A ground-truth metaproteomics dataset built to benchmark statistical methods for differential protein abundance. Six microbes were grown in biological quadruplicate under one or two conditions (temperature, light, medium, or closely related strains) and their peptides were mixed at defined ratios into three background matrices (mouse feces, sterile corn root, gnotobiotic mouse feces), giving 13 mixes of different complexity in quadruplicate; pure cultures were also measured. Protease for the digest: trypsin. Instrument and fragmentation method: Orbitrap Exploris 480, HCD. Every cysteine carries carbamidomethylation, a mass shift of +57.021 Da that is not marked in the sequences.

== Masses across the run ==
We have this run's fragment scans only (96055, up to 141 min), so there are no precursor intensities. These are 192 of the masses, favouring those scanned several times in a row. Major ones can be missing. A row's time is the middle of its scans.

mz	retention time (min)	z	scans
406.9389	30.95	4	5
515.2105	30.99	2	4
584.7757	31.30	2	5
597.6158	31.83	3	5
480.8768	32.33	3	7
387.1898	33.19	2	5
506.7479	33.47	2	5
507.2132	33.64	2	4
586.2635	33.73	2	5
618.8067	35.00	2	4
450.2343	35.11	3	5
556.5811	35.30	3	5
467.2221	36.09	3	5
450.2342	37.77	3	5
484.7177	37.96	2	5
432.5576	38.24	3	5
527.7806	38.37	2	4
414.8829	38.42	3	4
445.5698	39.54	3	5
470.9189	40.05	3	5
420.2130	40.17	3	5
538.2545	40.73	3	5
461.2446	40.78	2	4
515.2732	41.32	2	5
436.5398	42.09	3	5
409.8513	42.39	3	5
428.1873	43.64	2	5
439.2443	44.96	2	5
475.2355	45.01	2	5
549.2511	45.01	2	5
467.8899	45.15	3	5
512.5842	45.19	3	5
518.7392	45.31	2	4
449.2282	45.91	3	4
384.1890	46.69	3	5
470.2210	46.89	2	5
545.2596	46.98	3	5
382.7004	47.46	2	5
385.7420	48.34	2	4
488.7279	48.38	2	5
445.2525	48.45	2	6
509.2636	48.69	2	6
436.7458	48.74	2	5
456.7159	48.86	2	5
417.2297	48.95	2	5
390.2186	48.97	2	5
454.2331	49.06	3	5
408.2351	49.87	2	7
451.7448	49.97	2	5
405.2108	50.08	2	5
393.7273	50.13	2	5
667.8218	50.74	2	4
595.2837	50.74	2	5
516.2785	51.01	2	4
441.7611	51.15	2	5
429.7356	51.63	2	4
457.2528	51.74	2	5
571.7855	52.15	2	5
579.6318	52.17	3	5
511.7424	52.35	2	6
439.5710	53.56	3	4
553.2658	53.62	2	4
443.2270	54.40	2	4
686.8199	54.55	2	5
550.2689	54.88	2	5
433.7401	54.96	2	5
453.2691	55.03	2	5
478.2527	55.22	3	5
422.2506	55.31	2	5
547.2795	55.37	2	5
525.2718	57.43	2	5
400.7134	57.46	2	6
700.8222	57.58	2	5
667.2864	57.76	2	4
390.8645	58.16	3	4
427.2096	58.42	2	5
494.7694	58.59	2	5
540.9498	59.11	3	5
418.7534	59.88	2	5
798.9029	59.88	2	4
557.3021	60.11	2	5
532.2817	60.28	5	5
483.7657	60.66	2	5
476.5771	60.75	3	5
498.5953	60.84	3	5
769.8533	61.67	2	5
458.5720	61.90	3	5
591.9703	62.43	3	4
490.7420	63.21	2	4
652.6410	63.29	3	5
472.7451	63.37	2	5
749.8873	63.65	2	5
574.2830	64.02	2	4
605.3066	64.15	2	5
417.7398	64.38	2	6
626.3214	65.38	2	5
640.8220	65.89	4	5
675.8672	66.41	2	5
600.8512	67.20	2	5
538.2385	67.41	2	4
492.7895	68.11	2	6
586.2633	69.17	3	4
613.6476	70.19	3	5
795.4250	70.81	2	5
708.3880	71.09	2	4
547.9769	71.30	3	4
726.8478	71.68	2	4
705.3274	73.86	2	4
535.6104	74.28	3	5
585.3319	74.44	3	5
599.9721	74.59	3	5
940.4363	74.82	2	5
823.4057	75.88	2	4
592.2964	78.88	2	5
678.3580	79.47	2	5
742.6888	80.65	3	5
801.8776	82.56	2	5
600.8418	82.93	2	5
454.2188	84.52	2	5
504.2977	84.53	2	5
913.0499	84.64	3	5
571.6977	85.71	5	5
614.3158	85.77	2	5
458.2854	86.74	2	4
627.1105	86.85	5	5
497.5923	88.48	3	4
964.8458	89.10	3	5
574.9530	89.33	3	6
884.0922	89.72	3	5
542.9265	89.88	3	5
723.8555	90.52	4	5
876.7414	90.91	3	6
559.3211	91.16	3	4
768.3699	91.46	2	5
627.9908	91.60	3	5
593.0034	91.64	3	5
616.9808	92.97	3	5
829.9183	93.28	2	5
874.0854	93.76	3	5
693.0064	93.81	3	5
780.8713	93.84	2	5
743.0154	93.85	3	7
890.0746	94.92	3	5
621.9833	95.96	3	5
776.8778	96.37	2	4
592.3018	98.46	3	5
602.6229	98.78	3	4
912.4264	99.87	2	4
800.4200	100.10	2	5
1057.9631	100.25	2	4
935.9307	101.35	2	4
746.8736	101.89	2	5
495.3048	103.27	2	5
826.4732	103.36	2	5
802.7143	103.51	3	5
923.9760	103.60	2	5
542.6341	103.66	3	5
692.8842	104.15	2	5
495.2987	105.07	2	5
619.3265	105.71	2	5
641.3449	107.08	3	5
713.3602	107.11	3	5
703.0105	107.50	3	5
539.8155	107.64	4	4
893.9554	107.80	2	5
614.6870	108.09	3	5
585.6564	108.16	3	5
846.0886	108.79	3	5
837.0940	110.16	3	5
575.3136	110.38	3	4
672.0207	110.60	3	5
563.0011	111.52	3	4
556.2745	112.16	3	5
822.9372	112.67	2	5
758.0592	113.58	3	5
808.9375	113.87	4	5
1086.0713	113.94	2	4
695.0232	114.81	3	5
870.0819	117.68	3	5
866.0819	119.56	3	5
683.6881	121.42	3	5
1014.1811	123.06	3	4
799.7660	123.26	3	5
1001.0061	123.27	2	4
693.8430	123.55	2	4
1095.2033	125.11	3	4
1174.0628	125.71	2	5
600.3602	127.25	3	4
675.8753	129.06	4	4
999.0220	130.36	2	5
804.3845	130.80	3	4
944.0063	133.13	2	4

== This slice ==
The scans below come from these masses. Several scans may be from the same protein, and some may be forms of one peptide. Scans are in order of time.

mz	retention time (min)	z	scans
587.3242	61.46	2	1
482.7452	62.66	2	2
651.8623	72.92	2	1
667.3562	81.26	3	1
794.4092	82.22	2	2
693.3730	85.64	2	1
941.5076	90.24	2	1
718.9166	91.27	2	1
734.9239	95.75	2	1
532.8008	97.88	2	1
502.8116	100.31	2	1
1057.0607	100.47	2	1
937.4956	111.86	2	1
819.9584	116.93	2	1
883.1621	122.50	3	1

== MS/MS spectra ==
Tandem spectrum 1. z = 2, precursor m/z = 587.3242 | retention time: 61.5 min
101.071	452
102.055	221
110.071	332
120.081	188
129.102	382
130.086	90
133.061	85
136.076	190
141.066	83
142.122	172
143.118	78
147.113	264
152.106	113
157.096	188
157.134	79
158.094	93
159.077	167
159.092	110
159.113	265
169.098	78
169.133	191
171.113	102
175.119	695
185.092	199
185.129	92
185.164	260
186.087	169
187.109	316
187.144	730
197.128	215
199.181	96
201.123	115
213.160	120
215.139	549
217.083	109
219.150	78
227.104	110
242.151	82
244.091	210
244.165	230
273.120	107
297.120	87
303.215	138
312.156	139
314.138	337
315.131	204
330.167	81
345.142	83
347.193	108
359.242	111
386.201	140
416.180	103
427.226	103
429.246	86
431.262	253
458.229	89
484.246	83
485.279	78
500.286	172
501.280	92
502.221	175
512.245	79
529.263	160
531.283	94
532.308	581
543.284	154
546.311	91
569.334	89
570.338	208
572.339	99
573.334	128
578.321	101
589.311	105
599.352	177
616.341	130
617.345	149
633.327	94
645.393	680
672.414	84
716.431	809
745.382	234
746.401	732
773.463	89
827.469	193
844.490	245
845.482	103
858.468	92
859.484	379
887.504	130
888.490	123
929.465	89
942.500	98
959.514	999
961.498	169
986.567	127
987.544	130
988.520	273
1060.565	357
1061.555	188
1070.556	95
Ions assigned: 959.514: y9, 716.431: y7, 187.144: a2, 645.393: y6, 532.308: y5, 215.139: b2, 101.071: immonium Q, 129.102: y1-18, 1060.565: y10, 147.113: y1, 431.262: y4, 844.490: y8, 197.128: b2-18, 315.131: int(DQA), 827.469: y8-17, 529.263: b5, 386.201: int(LTGN), 312.156: b3-18, 273.120: int(TGN), 416.180: int(TDQA), 578.321: parent-18^2, 942.500: y9-17, 130.086: y1-17, 458.229: b4, 345.142: int(TDQ), 330.167: b3
Plausible peptides: {"LTDQALTGNLK": "99%"}
Protein: Filamentous hemagglutinin adherence factor (RL4382, Q1MB16, Rhizobium johnstonii)

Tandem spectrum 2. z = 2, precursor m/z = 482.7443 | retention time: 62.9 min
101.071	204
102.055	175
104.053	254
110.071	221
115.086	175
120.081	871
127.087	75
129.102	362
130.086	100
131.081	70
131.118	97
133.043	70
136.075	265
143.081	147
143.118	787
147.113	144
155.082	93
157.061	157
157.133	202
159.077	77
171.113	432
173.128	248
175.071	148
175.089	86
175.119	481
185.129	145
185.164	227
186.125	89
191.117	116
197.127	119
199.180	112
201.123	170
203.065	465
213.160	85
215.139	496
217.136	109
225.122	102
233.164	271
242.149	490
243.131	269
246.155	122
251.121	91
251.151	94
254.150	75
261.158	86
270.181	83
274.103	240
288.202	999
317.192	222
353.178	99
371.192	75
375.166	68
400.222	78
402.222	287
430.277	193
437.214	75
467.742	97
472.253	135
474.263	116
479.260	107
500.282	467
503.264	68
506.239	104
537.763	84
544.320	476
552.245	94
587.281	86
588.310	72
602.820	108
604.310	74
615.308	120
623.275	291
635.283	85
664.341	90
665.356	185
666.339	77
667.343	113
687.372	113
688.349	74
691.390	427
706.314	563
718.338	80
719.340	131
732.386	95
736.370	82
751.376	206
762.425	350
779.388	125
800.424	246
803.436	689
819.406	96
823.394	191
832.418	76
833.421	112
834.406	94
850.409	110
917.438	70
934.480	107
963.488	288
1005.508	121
Ions assigned: 120.081: immonium F, 175.119: y1, 544.320: y5, 203.065: b2, 691.390: y6, 762.425: y7, 274.103: b3, 317.192: y3, 430.277: y4, 175.071: a2, 719.340: b7, 246.155: y2
Plausible peptides: {"SDAFNLAAR": "99%"}
Protein: Filamentous hemagglutinin adherence factor (RL4382, Q1MB16, Rhizobium johnstonii)
Further peaks fit a co-eluting peptide: FLAEAMER, 2+, precursor 483.74. Ions: 261.158: b2, 506.239: y4, 635.283: y5, 706.314: y6, 819.406: y7

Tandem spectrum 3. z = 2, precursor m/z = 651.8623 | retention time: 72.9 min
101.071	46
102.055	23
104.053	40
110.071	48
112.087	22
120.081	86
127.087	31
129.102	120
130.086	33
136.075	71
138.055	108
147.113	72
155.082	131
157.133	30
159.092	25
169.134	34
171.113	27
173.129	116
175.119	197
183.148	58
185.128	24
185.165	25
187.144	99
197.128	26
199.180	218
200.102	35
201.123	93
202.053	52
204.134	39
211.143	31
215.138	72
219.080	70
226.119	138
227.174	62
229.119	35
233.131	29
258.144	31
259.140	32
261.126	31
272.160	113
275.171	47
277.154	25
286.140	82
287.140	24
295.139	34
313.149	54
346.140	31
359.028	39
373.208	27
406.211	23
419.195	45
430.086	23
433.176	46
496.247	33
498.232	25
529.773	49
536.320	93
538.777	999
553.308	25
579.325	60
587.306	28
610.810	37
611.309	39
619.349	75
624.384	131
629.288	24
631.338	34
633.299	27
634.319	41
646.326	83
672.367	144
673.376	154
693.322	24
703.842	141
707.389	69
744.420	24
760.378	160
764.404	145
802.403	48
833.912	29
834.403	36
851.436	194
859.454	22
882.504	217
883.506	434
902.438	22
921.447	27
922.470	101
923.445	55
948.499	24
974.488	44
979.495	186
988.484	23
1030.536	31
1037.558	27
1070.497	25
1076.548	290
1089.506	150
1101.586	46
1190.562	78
Ions assigned: 538.777: y12^2, 1076.548: y12, 199.180: a2, 175.119: y1, 851.436: y9, 979.495: y11, 764.404: y8, 226.119: int(PGA), 922.470: y10, 136.075: immonium Y, 707.389: y7, 227.174: b2, 579.325: y5, 313.149: int(PGAS), 529.773: y12-18^2, 834.403: y9-17, 112.087: immonium R-17
Plausible peptides: {"LIPGASGGAGYALR": "99%"}
Protein: Filamentous hemagglutinin adherence factor (RL4382, Q1MB16, Rhizobium johnstonii)
Further peaks fit a co-eluting peptide: TVAM[+15.9949]PIPALSER, 2+, precursor 650.85. Ions: 201.123: b2, 272.160: b3, 419.195: b4, 672.367: y6, 882.504: y8

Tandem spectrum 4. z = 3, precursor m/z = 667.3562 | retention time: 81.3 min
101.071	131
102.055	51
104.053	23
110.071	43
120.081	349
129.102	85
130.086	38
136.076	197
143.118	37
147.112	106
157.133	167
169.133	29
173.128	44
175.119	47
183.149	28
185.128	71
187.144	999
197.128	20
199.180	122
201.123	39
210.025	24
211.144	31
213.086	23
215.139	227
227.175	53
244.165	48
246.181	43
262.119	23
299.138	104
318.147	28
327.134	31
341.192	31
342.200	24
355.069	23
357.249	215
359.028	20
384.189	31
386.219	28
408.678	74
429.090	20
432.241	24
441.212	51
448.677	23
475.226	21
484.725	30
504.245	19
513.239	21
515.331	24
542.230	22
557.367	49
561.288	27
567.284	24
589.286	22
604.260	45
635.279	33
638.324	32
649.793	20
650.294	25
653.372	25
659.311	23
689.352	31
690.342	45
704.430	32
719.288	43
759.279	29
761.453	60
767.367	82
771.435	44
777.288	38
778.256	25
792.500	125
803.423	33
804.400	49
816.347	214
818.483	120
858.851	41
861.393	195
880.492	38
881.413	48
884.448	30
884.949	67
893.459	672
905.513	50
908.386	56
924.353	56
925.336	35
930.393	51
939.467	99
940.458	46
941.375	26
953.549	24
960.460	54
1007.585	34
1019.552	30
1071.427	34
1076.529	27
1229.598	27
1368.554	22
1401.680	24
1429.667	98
Ions assigned: 187.144: a2, 893.459: y17^2, 120.081: immonium F, 215.139: b2, 357.249: y3, 818.483: y8, 147.112: y1, 129.102: y1-18, 884.949: y17-17^2, 761.453: y7, 102.055: immonium E, 905.513: y9, 557.367: y5, 173.128: int(SL-28), 201.123: int(SL), 130.086: y1-17, 704.430: y6, 638.324: int(PSRPEA), 341.192: int(PSR), 211.144: int(LP), 1019.552: y10, 884.448: y17-18^2, 183.149: int(LP-28), 567.284: int(PSRPE), 262.119: int(GGF), 197.128: b2-18
Plausible peptides: {"TLPSRPEAENSGGFSLPIK": "99%"}
Protein: Filamentous hemagglutinin adherence factor (RL4382, Q1MB16, Rhizobium johnstonii)
Further peaks fit a co-eluting peptide: LIDEDTEEEKTYQIVGDQEADVK, 4+, precursor 667.57. Ions: 227.175: b2, 246.181: y2, 342.200: b3, 432.241: y4, 561.288: y5, 861.393: y8, 960.460: y9

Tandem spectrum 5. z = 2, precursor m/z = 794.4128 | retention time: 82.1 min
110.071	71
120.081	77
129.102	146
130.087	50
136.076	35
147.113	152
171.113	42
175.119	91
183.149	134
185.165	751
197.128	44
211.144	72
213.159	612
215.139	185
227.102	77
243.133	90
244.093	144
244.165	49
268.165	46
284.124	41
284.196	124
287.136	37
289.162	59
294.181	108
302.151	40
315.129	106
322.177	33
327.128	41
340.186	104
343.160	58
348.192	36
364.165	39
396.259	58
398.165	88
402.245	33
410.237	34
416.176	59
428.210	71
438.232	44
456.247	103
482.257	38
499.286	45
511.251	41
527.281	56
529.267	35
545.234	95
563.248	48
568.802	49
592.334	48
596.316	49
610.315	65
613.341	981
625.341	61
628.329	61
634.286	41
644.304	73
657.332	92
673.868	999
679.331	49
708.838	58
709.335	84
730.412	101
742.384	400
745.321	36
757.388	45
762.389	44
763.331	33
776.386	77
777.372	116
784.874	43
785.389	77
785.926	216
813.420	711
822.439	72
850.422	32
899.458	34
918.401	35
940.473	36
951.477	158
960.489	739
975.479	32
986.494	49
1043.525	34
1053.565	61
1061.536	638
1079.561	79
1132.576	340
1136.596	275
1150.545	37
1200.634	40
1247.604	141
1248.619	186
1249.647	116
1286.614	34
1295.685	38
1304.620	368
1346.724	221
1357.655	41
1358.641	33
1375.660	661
Ions assigned: 613.341: y5, 185.165: a2, 960.489: y8, 813.420: y7, 1375.660: y13, 1061.536: y9, 213.159: b2, 742.384: y6, 1304.620: y12, 1132.576: y10, 244.093: int(AGD), 1247.604: y11, 284.196: b3, 315.129: int(AGDA), 456.247: b5, 175.119: y1, 120.081: immonium F, 227.102: int(EP), 644.304: y12-17^2, 610.315: b7-18, 628.329: b7, 289.162: y2, 343.160: int(VAGD), 527.281: b6, 596.316: y5-17, 679.331: y13-18^2, 757.388: b8-18, 499.286: a6, 438.232: b5-18, 171.113: int(VA), 1357.655: y13-18, 1043.525: y9-18, 1286.614: y12-18, 1358.641: y13-17, 402.245: y3, 975.479: b10
Plausible peptides: {"LVAGDATFAEPNLNR": "99%"}
Protein: Filamentous hemagglutinin adherence factor (RL4382, Q1MB16, Rhizobium johnstonii)
Further peaks fit a co-eluting peptide: ELPLGKETEANLFK, 2+, precursor 794.93. Ions: 147.113: y1, 243.133: b2, 294.181: y2, 340.186: b3, 822.439: y7, 951.477: y8, 1136.596: y10, 1295.685: b12, 1346.724: y12

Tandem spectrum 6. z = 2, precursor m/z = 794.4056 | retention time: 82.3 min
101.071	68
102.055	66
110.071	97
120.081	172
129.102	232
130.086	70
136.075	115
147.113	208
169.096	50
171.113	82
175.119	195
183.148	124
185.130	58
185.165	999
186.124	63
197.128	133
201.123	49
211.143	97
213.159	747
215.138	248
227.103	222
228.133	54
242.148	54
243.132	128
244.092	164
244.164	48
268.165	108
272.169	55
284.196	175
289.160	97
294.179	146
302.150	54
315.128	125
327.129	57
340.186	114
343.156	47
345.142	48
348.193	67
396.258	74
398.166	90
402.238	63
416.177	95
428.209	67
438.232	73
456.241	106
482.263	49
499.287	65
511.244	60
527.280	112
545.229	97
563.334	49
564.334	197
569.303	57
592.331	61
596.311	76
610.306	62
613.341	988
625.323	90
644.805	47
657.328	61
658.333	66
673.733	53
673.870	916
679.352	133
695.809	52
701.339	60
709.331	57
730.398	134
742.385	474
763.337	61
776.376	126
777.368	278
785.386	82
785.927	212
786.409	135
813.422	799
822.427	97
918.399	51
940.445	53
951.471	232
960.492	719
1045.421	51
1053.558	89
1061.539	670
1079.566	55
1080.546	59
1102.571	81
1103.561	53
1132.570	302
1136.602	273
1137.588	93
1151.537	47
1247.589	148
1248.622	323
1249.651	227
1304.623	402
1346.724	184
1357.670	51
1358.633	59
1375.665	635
The same precursor as scan 5 and at about the same time. Shared peaks include that scan's y6, y7, y8, y9, y10, y11, y12 and y13.
Ions assigned: 185.165: a2, 613.341: y5, 813.422: y7, 213.159: b2, 960.492: y8, 1061.539: y9, 1375.665: y13, 742.385: y6, 1304.623: y12, 1132.570: y10, 227.103: int(EP), 175.119: y1, 284.196: b3, 120.081: immonium F, 244.092: int(AGD), 1247.589: y11, 315.128: int(AGDA), 527.280: b6, 456.241: b5, 289.160: y2, 171.113: int(VA), 596.311: y5-17, 438.232: b5-18, 102.055: immonium E, 499.287: a6, 402.238: y3, 1358.633: y13-17, 228.133: int(NL), 1357.670: y13-18, 345.142: int(GDAT)
Plausible peptides: {"LVAGDATFAEPNLNR": "99%"}
Protein: Filamentous hemagglutinin adherence factor (RL4382, Q1MB16, Rhizobium johnstonii)
Further peaks fit a co-eluting peptide: ELPLGKETEANLFK, 2+, precursor 794.93. Ions: 147.113: y1, 243.132: b2, 294.179: y2, 340.186: b3, 951.471: y8, 1079.566: y9, 1346.724: y12

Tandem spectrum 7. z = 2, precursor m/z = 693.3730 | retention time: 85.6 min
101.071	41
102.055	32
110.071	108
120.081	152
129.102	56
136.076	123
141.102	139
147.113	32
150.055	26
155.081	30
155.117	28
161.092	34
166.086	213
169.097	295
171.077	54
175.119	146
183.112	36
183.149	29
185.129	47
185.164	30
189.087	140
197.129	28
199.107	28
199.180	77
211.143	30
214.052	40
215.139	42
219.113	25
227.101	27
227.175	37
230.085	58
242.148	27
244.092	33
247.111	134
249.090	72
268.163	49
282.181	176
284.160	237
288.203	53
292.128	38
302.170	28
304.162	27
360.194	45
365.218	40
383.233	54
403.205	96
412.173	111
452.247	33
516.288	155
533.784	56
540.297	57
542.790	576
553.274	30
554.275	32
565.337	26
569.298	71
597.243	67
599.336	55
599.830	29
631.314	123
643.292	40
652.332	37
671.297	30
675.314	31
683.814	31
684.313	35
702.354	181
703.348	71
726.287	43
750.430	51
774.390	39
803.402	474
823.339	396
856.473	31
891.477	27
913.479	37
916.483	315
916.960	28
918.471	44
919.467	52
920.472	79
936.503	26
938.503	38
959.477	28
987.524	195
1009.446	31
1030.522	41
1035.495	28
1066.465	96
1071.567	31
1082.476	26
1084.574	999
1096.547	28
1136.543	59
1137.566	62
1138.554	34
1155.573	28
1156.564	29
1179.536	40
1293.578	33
Ions assigned: 1084.574: y11, 542.790: y11^2, 803.402: y8, 916.483: y9, 169.097: int(PA), 284.160: b3-18, 987.524: y10, 702.354: y7, 282.181: int(IPA), 516.288: y5, 175.119: y1, 189.087: b2, 141.102: int(PA-28), 631.314: y6, 403.205: y4, 533.784: y11-18^2, 599.336: y12^2, 171.077: b2-18, 185.129: int(AL), 215.139: int(LT), 161.092: a2, 452.247: b5-18, 211.143: int(IP), 183.149: int(IP-28), 302.170: b3, 197.129: int(LT-18), 565.337: b6-18
Plausible peptides: {"TSIPALTADIGGNR": "99%"}
Protein: Filamentous hemagglutinin adherence factor (RL4382, Q1MB16, Rhizobium johnstonii)
Further peaks fit a co-eluting peptide: VM[+15.9949]LVSTHNLGSVPEFCDR, 3+, precursor 693.00. Ions: 247.111: b2, 360.194: b3, 597.243: y4, 726.287: y5, 823.339: y6, 1009.446: y8, 1066.465: y9

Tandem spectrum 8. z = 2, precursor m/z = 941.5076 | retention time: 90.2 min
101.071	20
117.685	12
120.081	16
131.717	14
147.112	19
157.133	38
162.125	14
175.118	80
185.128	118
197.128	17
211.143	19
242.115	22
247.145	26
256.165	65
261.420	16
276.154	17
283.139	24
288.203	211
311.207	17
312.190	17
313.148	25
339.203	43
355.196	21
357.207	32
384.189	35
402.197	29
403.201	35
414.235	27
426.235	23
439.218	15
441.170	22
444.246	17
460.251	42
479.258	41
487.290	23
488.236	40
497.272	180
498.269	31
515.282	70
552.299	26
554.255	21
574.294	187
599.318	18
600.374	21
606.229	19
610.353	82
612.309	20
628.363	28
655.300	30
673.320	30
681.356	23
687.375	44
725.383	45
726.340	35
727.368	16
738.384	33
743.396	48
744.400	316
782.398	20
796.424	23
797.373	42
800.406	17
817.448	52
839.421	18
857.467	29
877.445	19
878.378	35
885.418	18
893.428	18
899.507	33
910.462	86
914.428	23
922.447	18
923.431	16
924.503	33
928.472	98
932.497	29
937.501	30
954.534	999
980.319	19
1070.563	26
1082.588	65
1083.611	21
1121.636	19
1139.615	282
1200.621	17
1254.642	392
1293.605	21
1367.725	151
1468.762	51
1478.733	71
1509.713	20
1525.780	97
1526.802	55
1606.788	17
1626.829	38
Ions assigned: 954.534: y9, 1254.642: y12, 744.400: y7, 1139.615: y11, 288.203: y2, 574.294: y5, 497.272: b6-18, 1367.725: y13, 185.128: b2, 928.472: b10, 1525.780: y15, 910.462: b10-18, 610.353: b7-18, 175.118: y1, 515.282: b6, 1082.588: y10, 256.165: b3, 1468.762: y14, 743.396: b8, 725.383: b8-18, 687.375: y6, 339.203: b4-18, 460.251: y4, 1626.829: y16, 157.133: a2, 357.207: b4, 937.501: y9-17, 932.497: parent-18^2, 628.363: b7, 414.235: b5, 283.139: int(GQP), 487.290: a6, 600.374: a7, 101.071: immonium Q, 782.398: b9-18, 211.143: int(PI), 800.406: b9, 727.368: y7-17
Plausible peptides: {"IAATGTIDGQPIGINGDIR": "99%"}
Protein: Filamentous hemagglutinin adherence factor (RL4382, Q1MB16, Rhizobium johnstonii)

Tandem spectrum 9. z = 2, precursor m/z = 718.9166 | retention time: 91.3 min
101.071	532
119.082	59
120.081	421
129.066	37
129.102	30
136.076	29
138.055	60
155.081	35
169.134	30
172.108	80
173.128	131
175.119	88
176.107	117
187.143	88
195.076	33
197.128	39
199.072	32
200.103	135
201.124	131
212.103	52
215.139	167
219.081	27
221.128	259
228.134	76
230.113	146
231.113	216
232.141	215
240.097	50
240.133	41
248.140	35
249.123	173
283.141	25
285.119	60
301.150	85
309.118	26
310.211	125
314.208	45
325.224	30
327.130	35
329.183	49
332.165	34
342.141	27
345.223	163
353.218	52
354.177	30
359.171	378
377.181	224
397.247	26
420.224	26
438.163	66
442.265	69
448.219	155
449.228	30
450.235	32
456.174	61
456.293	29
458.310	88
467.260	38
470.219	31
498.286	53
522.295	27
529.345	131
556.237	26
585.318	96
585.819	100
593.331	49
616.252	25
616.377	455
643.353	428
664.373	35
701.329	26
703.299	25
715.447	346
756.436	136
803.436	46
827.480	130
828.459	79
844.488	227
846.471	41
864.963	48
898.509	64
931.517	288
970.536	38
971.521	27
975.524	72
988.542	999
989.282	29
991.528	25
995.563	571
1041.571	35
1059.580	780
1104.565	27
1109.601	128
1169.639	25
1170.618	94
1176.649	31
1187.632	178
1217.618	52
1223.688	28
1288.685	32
Ions assigned: 995.563: y11, 643.353: y7, 232.141: y2, 215.139: b2, 230.113: int(ATG), 756.436: y8, 827.480: y9, 1109.601: y12, 310.211: b3-18, 187.143: a2, 175.119: y1, 301.150: int(AATG), 442.265: b4, 898.509: y10, 498.286: y11^2, 353.218: int(PAAL), 212.103: int(ATG-18), 593.331: b6-17, 329.183: int(TIN), 240.133: int(PAA), 197.128: b2-18, 664.373: b7-17, 354.177: int(NPAA), 522.295: b5-17, 283.141: int(NPA)
Plausible peptides: {"LTINPAALPAAATGR": "99%"}
Protein: Filamentous hemagglutinin adherence factor (RL4382, Q1MB16, Rhizobium johnstonii)

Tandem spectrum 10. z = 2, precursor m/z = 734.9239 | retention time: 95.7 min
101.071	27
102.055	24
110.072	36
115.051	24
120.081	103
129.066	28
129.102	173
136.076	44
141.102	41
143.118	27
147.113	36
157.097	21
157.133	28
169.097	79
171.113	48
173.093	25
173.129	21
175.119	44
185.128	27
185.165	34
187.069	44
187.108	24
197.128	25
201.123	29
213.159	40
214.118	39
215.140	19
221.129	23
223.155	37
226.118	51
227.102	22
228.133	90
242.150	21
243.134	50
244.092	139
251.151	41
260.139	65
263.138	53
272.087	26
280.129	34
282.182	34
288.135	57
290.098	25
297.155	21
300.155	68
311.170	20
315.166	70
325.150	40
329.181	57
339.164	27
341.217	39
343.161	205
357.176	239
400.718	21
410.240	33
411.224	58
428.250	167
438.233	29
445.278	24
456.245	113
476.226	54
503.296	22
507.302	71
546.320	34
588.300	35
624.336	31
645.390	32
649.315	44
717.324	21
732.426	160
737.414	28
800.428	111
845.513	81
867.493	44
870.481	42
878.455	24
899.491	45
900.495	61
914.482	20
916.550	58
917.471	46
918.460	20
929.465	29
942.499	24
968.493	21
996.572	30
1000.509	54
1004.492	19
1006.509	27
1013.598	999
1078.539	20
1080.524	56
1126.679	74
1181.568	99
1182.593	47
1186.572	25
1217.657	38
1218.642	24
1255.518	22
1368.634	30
Ions assigned: 1013.598: y10, 357.176: int(GGEL), 343.161: b4, 129.102: a2, 428.250: y4-17, 732.426: y7, 244.092: int(GGE), 456.245: b5, 228.133: int(NL), 845.513: y8, 169.097: int(PA), 1126.679: y11, 507.302: y10^2, 315.166: a4, 300.155: int(GEL), 411.224: int(ELPA), 916.550: y9, 243.134: int(EL), 187.069: int(GE), 141.102: int(PA-28), 325.150: b4-18, 214.118: b3, 147.113: y1, 282.182: int(LPA), 546.320: y5, 645.390: y6, 624.336: b7, 996.572: y10-17, 438.233: b5-18, 201.123: int(IS), 737.414: b8, 157.133: int(AI-28), 185.128: int(AI), 173.093: int(TA), 445.278: y4, 102.055: immonium E, 115.051: int(GG), 187.108: int(SV), 173.129: int(IS-28), 157.097: b2, 215.140: int(EL-28)
Plausible peptides: {"VGGELPAISVTANLK": "50%", "VGGELPALSVTANLK": "50%"}
Protein: Filamentous hemagglutinin adherence factor (RL4382, Q1MB16, Rhizobium johnstonii)

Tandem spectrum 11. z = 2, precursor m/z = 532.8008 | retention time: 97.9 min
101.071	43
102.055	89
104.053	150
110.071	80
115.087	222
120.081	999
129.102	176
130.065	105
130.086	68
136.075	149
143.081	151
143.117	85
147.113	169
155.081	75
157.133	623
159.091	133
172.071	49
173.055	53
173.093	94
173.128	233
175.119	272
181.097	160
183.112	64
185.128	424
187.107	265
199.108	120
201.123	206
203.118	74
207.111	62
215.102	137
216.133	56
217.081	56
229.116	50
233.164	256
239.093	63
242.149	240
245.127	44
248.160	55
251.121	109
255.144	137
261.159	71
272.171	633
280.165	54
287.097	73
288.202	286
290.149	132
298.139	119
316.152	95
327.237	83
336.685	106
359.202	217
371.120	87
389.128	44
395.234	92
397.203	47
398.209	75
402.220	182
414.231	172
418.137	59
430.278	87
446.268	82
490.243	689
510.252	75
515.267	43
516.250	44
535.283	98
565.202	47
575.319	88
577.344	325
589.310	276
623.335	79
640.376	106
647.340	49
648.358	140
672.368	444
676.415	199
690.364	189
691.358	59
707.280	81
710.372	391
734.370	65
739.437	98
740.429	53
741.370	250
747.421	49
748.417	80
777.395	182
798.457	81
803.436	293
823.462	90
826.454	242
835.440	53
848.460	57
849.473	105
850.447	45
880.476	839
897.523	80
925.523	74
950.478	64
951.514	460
Ions assigned: 120.081: immonium F, 880.476: y8, 157.133: a2, 951.514: y9, 185.128: b2, 710.372: y6, 242.149: b3, 129.102: y1-18, 147.113: y1, 298.139: int(SLD-18), 316.152: int(SLD), 823.462: y7, 623.335: y5, 510.252: y4, 130.086: y1-17, 248.160: y2
Plausible peptides: {"LAGLSLDFTK": "99%"}
Protein: Filamentous hemagglutinin adherence factor (RL4382, Q1MB16, Rhizobium johnstonii)
Further peaks fit a co-eluting peptide: AAFMNGDLSTVMSPR, 3+, precursor 532.92. Ions: 143.081: b2, 175.119: y1, 272.171: y2, 290.149: b3, 359.202: y3, 490.243: y4, 589.310: y5, 690.364: y6, 707.280: b7, 777.395: y7

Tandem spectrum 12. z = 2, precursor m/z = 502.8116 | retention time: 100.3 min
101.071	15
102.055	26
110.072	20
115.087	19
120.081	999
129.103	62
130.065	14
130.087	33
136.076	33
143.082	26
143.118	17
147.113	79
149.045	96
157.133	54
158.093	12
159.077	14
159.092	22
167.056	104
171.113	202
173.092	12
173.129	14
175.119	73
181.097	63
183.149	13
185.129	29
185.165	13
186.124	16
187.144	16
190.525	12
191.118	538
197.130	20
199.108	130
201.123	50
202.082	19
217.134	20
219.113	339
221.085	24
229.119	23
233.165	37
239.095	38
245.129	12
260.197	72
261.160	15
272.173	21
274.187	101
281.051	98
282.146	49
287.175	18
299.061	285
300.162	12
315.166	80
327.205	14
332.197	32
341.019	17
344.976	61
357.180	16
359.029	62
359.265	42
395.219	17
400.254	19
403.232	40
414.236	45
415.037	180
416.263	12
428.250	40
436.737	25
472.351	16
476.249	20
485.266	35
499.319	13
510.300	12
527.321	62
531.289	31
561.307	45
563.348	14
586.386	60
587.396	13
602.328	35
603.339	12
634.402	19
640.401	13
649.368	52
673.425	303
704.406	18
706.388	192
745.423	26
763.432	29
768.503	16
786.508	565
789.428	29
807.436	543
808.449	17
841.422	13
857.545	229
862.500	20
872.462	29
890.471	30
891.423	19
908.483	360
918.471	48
Ions assigned: 120.081: immonium F, 786.508: y7, 191.118: a2, 219.113: b2, 673.425: y6, 857.545: y8, 315.166: int(LSN), 147.113: y1, 260.197: y2, 129.103: y1-18, 157.133: int(AL-28), 201.123: int(LS), 414.236: int(SNLV), 359.265: y3, 428.250: int(LSNL), 130.087: y1-17, 332.197: b3, 185.129: int(AL), 745.423: b7, 202.082: int(SN), 472.351: y4, 768.503: y7-18, 327.205: int(NLV), 173.129: int(LS-28)
Plausible peptides: {"FALSNLVLK": "99%"}
Protein: Filamentous hemagglutinin adherence factor (RL4382, Q1MB16, Rhizobium johnstonii)

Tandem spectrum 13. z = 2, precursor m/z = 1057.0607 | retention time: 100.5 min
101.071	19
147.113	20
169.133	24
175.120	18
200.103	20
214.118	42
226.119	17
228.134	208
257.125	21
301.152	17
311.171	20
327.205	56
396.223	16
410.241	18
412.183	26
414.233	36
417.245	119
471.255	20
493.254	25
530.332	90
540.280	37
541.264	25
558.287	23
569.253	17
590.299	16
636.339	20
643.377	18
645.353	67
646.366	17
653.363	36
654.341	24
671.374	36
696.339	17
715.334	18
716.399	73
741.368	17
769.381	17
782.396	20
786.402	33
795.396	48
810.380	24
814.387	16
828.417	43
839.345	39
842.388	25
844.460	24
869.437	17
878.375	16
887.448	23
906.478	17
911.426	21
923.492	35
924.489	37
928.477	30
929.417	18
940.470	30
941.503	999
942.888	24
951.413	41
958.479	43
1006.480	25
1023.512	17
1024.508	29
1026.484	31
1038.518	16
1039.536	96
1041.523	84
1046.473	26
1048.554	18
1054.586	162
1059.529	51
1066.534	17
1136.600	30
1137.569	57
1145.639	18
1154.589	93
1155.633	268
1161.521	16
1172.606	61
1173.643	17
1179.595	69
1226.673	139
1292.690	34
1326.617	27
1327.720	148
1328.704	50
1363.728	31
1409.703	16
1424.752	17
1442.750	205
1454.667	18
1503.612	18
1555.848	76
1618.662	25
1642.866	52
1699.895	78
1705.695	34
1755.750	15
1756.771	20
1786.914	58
Ions assigned: 941.503: y9, 1155.633: y11, 228.134: b2, 1442.750: y14, 1054.586: y10, 1327.720: y13, 1226.673: y12, 417.245: y4, 1154.589: b12-18, 530.332: y5, 1041.523: b11-18, 1699.895: y17, 1555.848: y15, 716.399: y7, 645.353: y6, 1172.606: b12, 1786.914: y18, 327.205: b3, 1642.866: y16, 1059.529: b11, 958.479: b10, 924.489: y9-17, 540.280: b6-18, 653.363: b7-18, 671.374: b7, 414.233: b4, 923.492: y9-18, 786.402: b8, 940.470: b10-18, 412.183: int(PQAD), 541.264: b6-17, 844.460: y8, 654.341: b7-17, 887.448: b9, 558.287: b6, 200.103: int(QA), 147.113: y1, 471.255: b5, 101.071: immonium Q, 643.377: a7, 1048.554: parent-17^2, 301.152: int(NVS), 226.119: int(PQ), 1424.752: y14-18, 769.381: b8-17, 869.437: b9-18, 396.223: b4-18
Plausible peptides: {"LNVSGSLDTATLPQADIGNVK": "99%"}
Protein: Filamentous hemagglutinin adherence factor (RL4382, Q1MB16, Rhizobium johnstonii)
Further peaks fit a co-eluting peptide: VNPVSDNNNDGFSFDFNGR, 2+, precursor 1057.96. Ions: 175.120: y1, 214.118: b2, 311.171: b3, 410.241: b4, 493.254: y4, 1046.473: y9

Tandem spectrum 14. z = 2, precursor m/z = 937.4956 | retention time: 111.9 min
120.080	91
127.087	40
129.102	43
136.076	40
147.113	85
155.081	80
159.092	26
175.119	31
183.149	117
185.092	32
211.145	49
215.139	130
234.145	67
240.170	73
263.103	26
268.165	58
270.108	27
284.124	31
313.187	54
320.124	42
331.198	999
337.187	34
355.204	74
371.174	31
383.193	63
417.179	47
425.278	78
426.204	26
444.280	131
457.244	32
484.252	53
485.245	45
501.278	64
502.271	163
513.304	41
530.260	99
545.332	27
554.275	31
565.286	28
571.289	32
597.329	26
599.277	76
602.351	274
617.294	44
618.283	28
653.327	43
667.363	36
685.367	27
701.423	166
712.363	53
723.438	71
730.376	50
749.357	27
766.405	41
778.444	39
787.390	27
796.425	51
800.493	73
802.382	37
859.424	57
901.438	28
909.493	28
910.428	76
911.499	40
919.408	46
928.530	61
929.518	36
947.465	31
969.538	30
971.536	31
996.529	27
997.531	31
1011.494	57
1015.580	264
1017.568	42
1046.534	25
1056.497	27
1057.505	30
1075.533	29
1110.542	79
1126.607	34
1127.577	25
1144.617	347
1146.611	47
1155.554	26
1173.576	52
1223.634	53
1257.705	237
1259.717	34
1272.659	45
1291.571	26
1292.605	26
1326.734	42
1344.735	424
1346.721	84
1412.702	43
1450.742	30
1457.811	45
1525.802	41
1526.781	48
Ions assigned: 331.198: y3, 1344.735: y13, 1144.617: y11, 602.351: y6, 1015.580: y10, 1257.705: y12, 701.423: y7, 444.280: y4, 215.139: int(TI), 183.149: int(PI-28), 530.260: b5, 120.080: immonium F, 147.113: y1, 155.081: int(GP), 599.277: b6-18, 800.493: y8, 234.145: y2, 383.193: int(DGPI), 268.165: int(GPI), 859.424: b8, 313.187: y3-18, 712.363: b7-18, 1173.576: b11, 730.376: b7, 211.145: int(PI), 1526.781: b15-17, 417.179: b4, 1457.811: y14, 1272.659: b12, 617.294: b6, 129.102: y1-18, 1412.702: b14-18, 320.124: b3, 1326.734: y13-18, 1525.802: b15-18, 127.087: int(GP-28), 1126.607: y11-18, 185.092: int(PS), 1057.505: b10-18 M+1, 270.108: int(DGP), 1056.497: b10-18, 545.332: y5, 263.103: b2
Plausible peptides: {"FDGPISLESQVVGTIPSK": "99%"}
Protein: Filamentous hemagglutinin adherence factor (RL4382, Q1MB16, Rhizobium johnstonii)
Further peaks fit a co-eluting peptide: APDAANLIVTPAFSDM[+15.9949]VK, 2+, precursor 938.48. Ions: 284.124: b3, 653.327: b7, 766.405: b8, 1223.634: y11

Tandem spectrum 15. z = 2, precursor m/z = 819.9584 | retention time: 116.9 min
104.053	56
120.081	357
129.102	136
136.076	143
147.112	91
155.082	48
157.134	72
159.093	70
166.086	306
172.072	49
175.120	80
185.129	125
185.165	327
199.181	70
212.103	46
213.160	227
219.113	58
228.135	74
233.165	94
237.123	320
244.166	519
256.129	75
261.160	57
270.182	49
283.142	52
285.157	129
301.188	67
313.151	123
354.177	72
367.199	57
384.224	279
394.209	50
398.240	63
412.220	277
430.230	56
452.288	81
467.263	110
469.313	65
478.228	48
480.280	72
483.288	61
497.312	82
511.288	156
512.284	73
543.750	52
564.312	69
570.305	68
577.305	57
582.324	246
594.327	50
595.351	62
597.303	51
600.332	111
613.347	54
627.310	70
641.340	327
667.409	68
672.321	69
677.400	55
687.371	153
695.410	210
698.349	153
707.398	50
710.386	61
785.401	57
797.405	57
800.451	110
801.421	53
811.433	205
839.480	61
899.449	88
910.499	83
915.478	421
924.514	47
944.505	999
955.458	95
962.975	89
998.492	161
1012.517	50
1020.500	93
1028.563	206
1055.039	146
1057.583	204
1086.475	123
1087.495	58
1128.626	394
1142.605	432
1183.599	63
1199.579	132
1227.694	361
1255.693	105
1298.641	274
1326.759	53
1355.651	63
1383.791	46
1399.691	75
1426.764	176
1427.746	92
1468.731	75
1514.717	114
Ions assigned: 244.166: y2, 1142.605: y11, 915.478: y9, 185.165: a2, 384.224: b4, 412.220: y4-18, 582.324: y6-18, 213.160: b2, 1028.563: y10, 1426.764: y14, 687.371: y7, 129.102: y1-18, 285.157: int(LGN), 600.332: y6, 800.451: y8, 1255.693: y12, 147.112: y1, 497.312: b5, 480.280: b5-17, 469.313: a5, 398.240: int(LGNL), 367.199: b4-17, 430.230: y4, 594.327: b6-17, 270.182: b3
Plausible peptides: {"VLGNLNIDLSGLADPK": "99%"}
Protein: Filamentous hemagglutinin adherence factor (RL4382, Q1MB16, Rhizobium johnstonii)
Further peaks fit a co-eluting peptide: FAITHAPGCMLVTDKPNAALIAF, 3+, precursor 820.09. Ions: 166.086: y1, 219.113: b2, 237.123: y2, 570.305: b5, 641.340: b6, 1298.641: b12, 1399.691: b13, 1514.717: b14

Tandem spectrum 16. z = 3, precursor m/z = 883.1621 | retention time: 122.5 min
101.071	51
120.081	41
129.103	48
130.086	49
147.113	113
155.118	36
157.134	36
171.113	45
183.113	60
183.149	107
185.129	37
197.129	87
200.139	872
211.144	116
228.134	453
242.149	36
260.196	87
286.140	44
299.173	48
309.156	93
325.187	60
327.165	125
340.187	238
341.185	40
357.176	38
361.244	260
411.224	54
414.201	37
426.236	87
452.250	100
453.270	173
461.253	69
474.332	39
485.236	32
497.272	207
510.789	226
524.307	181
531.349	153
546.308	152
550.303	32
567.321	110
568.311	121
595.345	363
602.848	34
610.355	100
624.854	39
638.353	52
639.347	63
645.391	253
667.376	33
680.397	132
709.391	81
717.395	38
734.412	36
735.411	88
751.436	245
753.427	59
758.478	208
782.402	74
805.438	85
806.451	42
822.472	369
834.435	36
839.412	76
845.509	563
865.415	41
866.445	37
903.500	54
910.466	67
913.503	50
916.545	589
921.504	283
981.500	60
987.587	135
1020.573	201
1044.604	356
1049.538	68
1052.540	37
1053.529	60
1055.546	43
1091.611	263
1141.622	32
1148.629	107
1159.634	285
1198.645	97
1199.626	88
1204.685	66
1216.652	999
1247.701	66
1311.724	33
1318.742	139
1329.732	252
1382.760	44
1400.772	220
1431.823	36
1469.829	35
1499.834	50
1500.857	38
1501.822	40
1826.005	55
Ions assigned: 1216.652: y13, 200.139: a2, 916.545: y9, 845.509: y8, 228.134: b2, 822.472: b8, 595.345: int(PIELAA), 1044.604: y11, 1159.634: y12, 361.244: y3, 645.391: y6, 1329.732: y14, 751.436: b7, 340.187: int(PIE), 1400.772: y15, 758.478: y7, 497.272: int(PTQVA), 1020.573: b10, 524.307: int(PIELA), 453.270: int(IPIE), 531.349: y5, 1318.742: b13, 987.587: y10, 680.397: b6, 327.165: int(PTQ), 211.144: int(IP), 147.113: y1, 1148.629: b11, 183.149: int(IP-28), 610.355: int(PTQVAI), 1198.645: y13-18, 309.156: int(PTQ-18), 1199.626: y13-17, 426.236: int(PTQV), 260.196: y2, 805.438: b8-17, 1247.701: b12, 325.187: b3, 1826.005: y19, 101.071: immonium Q, 1499.834: y16, 913.503: y19^2, 130.086: y1-17, 129.103: y1-18, 299.173: int(QVA), 171.113: int(VA), 286.140: int(IGD), 1382.760: y15-18, 474.332: y4, 357.176: int(AIGD), 185.129: int(LA), 734.412: b7-17, 242.149: int(AIG), 1431.823: b14, 157.134: int(LA-28), 1311.724: y14-18, 1141.622: y12-18
Plausible peptides: {"NIPIELAAPTQVAIGDGAASLNGLTLK": "99%"}
Protein: Filamentous hemagglutinin adherence factor (RL4382, Q1MB16, Rhizobium johnstonii)

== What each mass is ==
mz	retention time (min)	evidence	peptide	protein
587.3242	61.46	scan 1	LTDQALTGNLK	Filamentous hemagglutinin adherence factor (Q1MB16)
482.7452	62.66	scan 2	SDAFNLAAR	Filamentous hemagglutinin adherence factor (Q1MB16)
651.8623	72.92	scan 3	LIPGASGGAGYALR	Filamentous hemagglutinin adherence factor (Q1MB16)
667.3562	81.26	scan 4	TLPSRPEAENSGGFSLPIK	Filamentous hemagglutinin adherence factor (Q1MB16)
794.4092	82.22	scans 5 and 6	LVAGDATFAEPNLNR	Filamentous hemagglutinin adherence factor (Q1MB16)
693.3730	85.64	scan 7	TSIPALTADIGGNR	Filamentous hemagglutinin adherence factor (Q1MB16)
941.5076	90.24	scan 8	IAATGTIDGQPIGINGDIR	Filamentous hemagglutinin adherence factor (Q1MB16)
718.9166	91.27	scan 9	LTINPAALPAAATGR	Filamentous hemagglutinin adherence factor (Q1MB16)
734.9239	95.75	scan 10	VGGELPAISVTANLK (I or L uncertain)	Filamentous hemagglutinin adherence factor (Q1MB16)
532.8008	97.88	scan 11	LAGLSLDFTK	Filamentous hemagglutinin adherence factor (Q1MB16)
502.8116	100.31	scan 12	FALSNLVLK	Filamentous hemagglutinin adherence factor (Q1MB16)
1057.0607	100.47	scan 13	LNVSGSLDTATLPQADIGNVK	Filamentous hemagglutinin adherence factor (Q1MB16)
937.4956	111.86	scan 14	FDGPISLESQVVGTIPSK	Filamentous hemagglutinin adherence factor (Q1MB16)
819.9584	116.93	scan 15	VLGNLNIDLSGLADPK	Filamentous hemagglutinin adherence factor (Q1MB16)
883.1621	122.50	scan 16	NIPIELAAPTQVAIGDGAASLNGLTLK	Filamentous hemagglutinin adherence factor (Q1MB16)

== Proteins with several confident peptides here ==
- Scans 1, 2, 3, 4, 5, 6, 7, 8, 9, 10, 11, 12, 13, 14, 15 and 16: 15 peptides of Filamentous hemagglutinin adherence factor (RL4382, Q1MB16, Rhizobium johnstonii). These scans cover residues 124-142, 385-405, 410-418, 426-440, 481-533, 564-592, 602-617, 623-641, 647-660, 763-772 and 816-842 of its 2033 residues.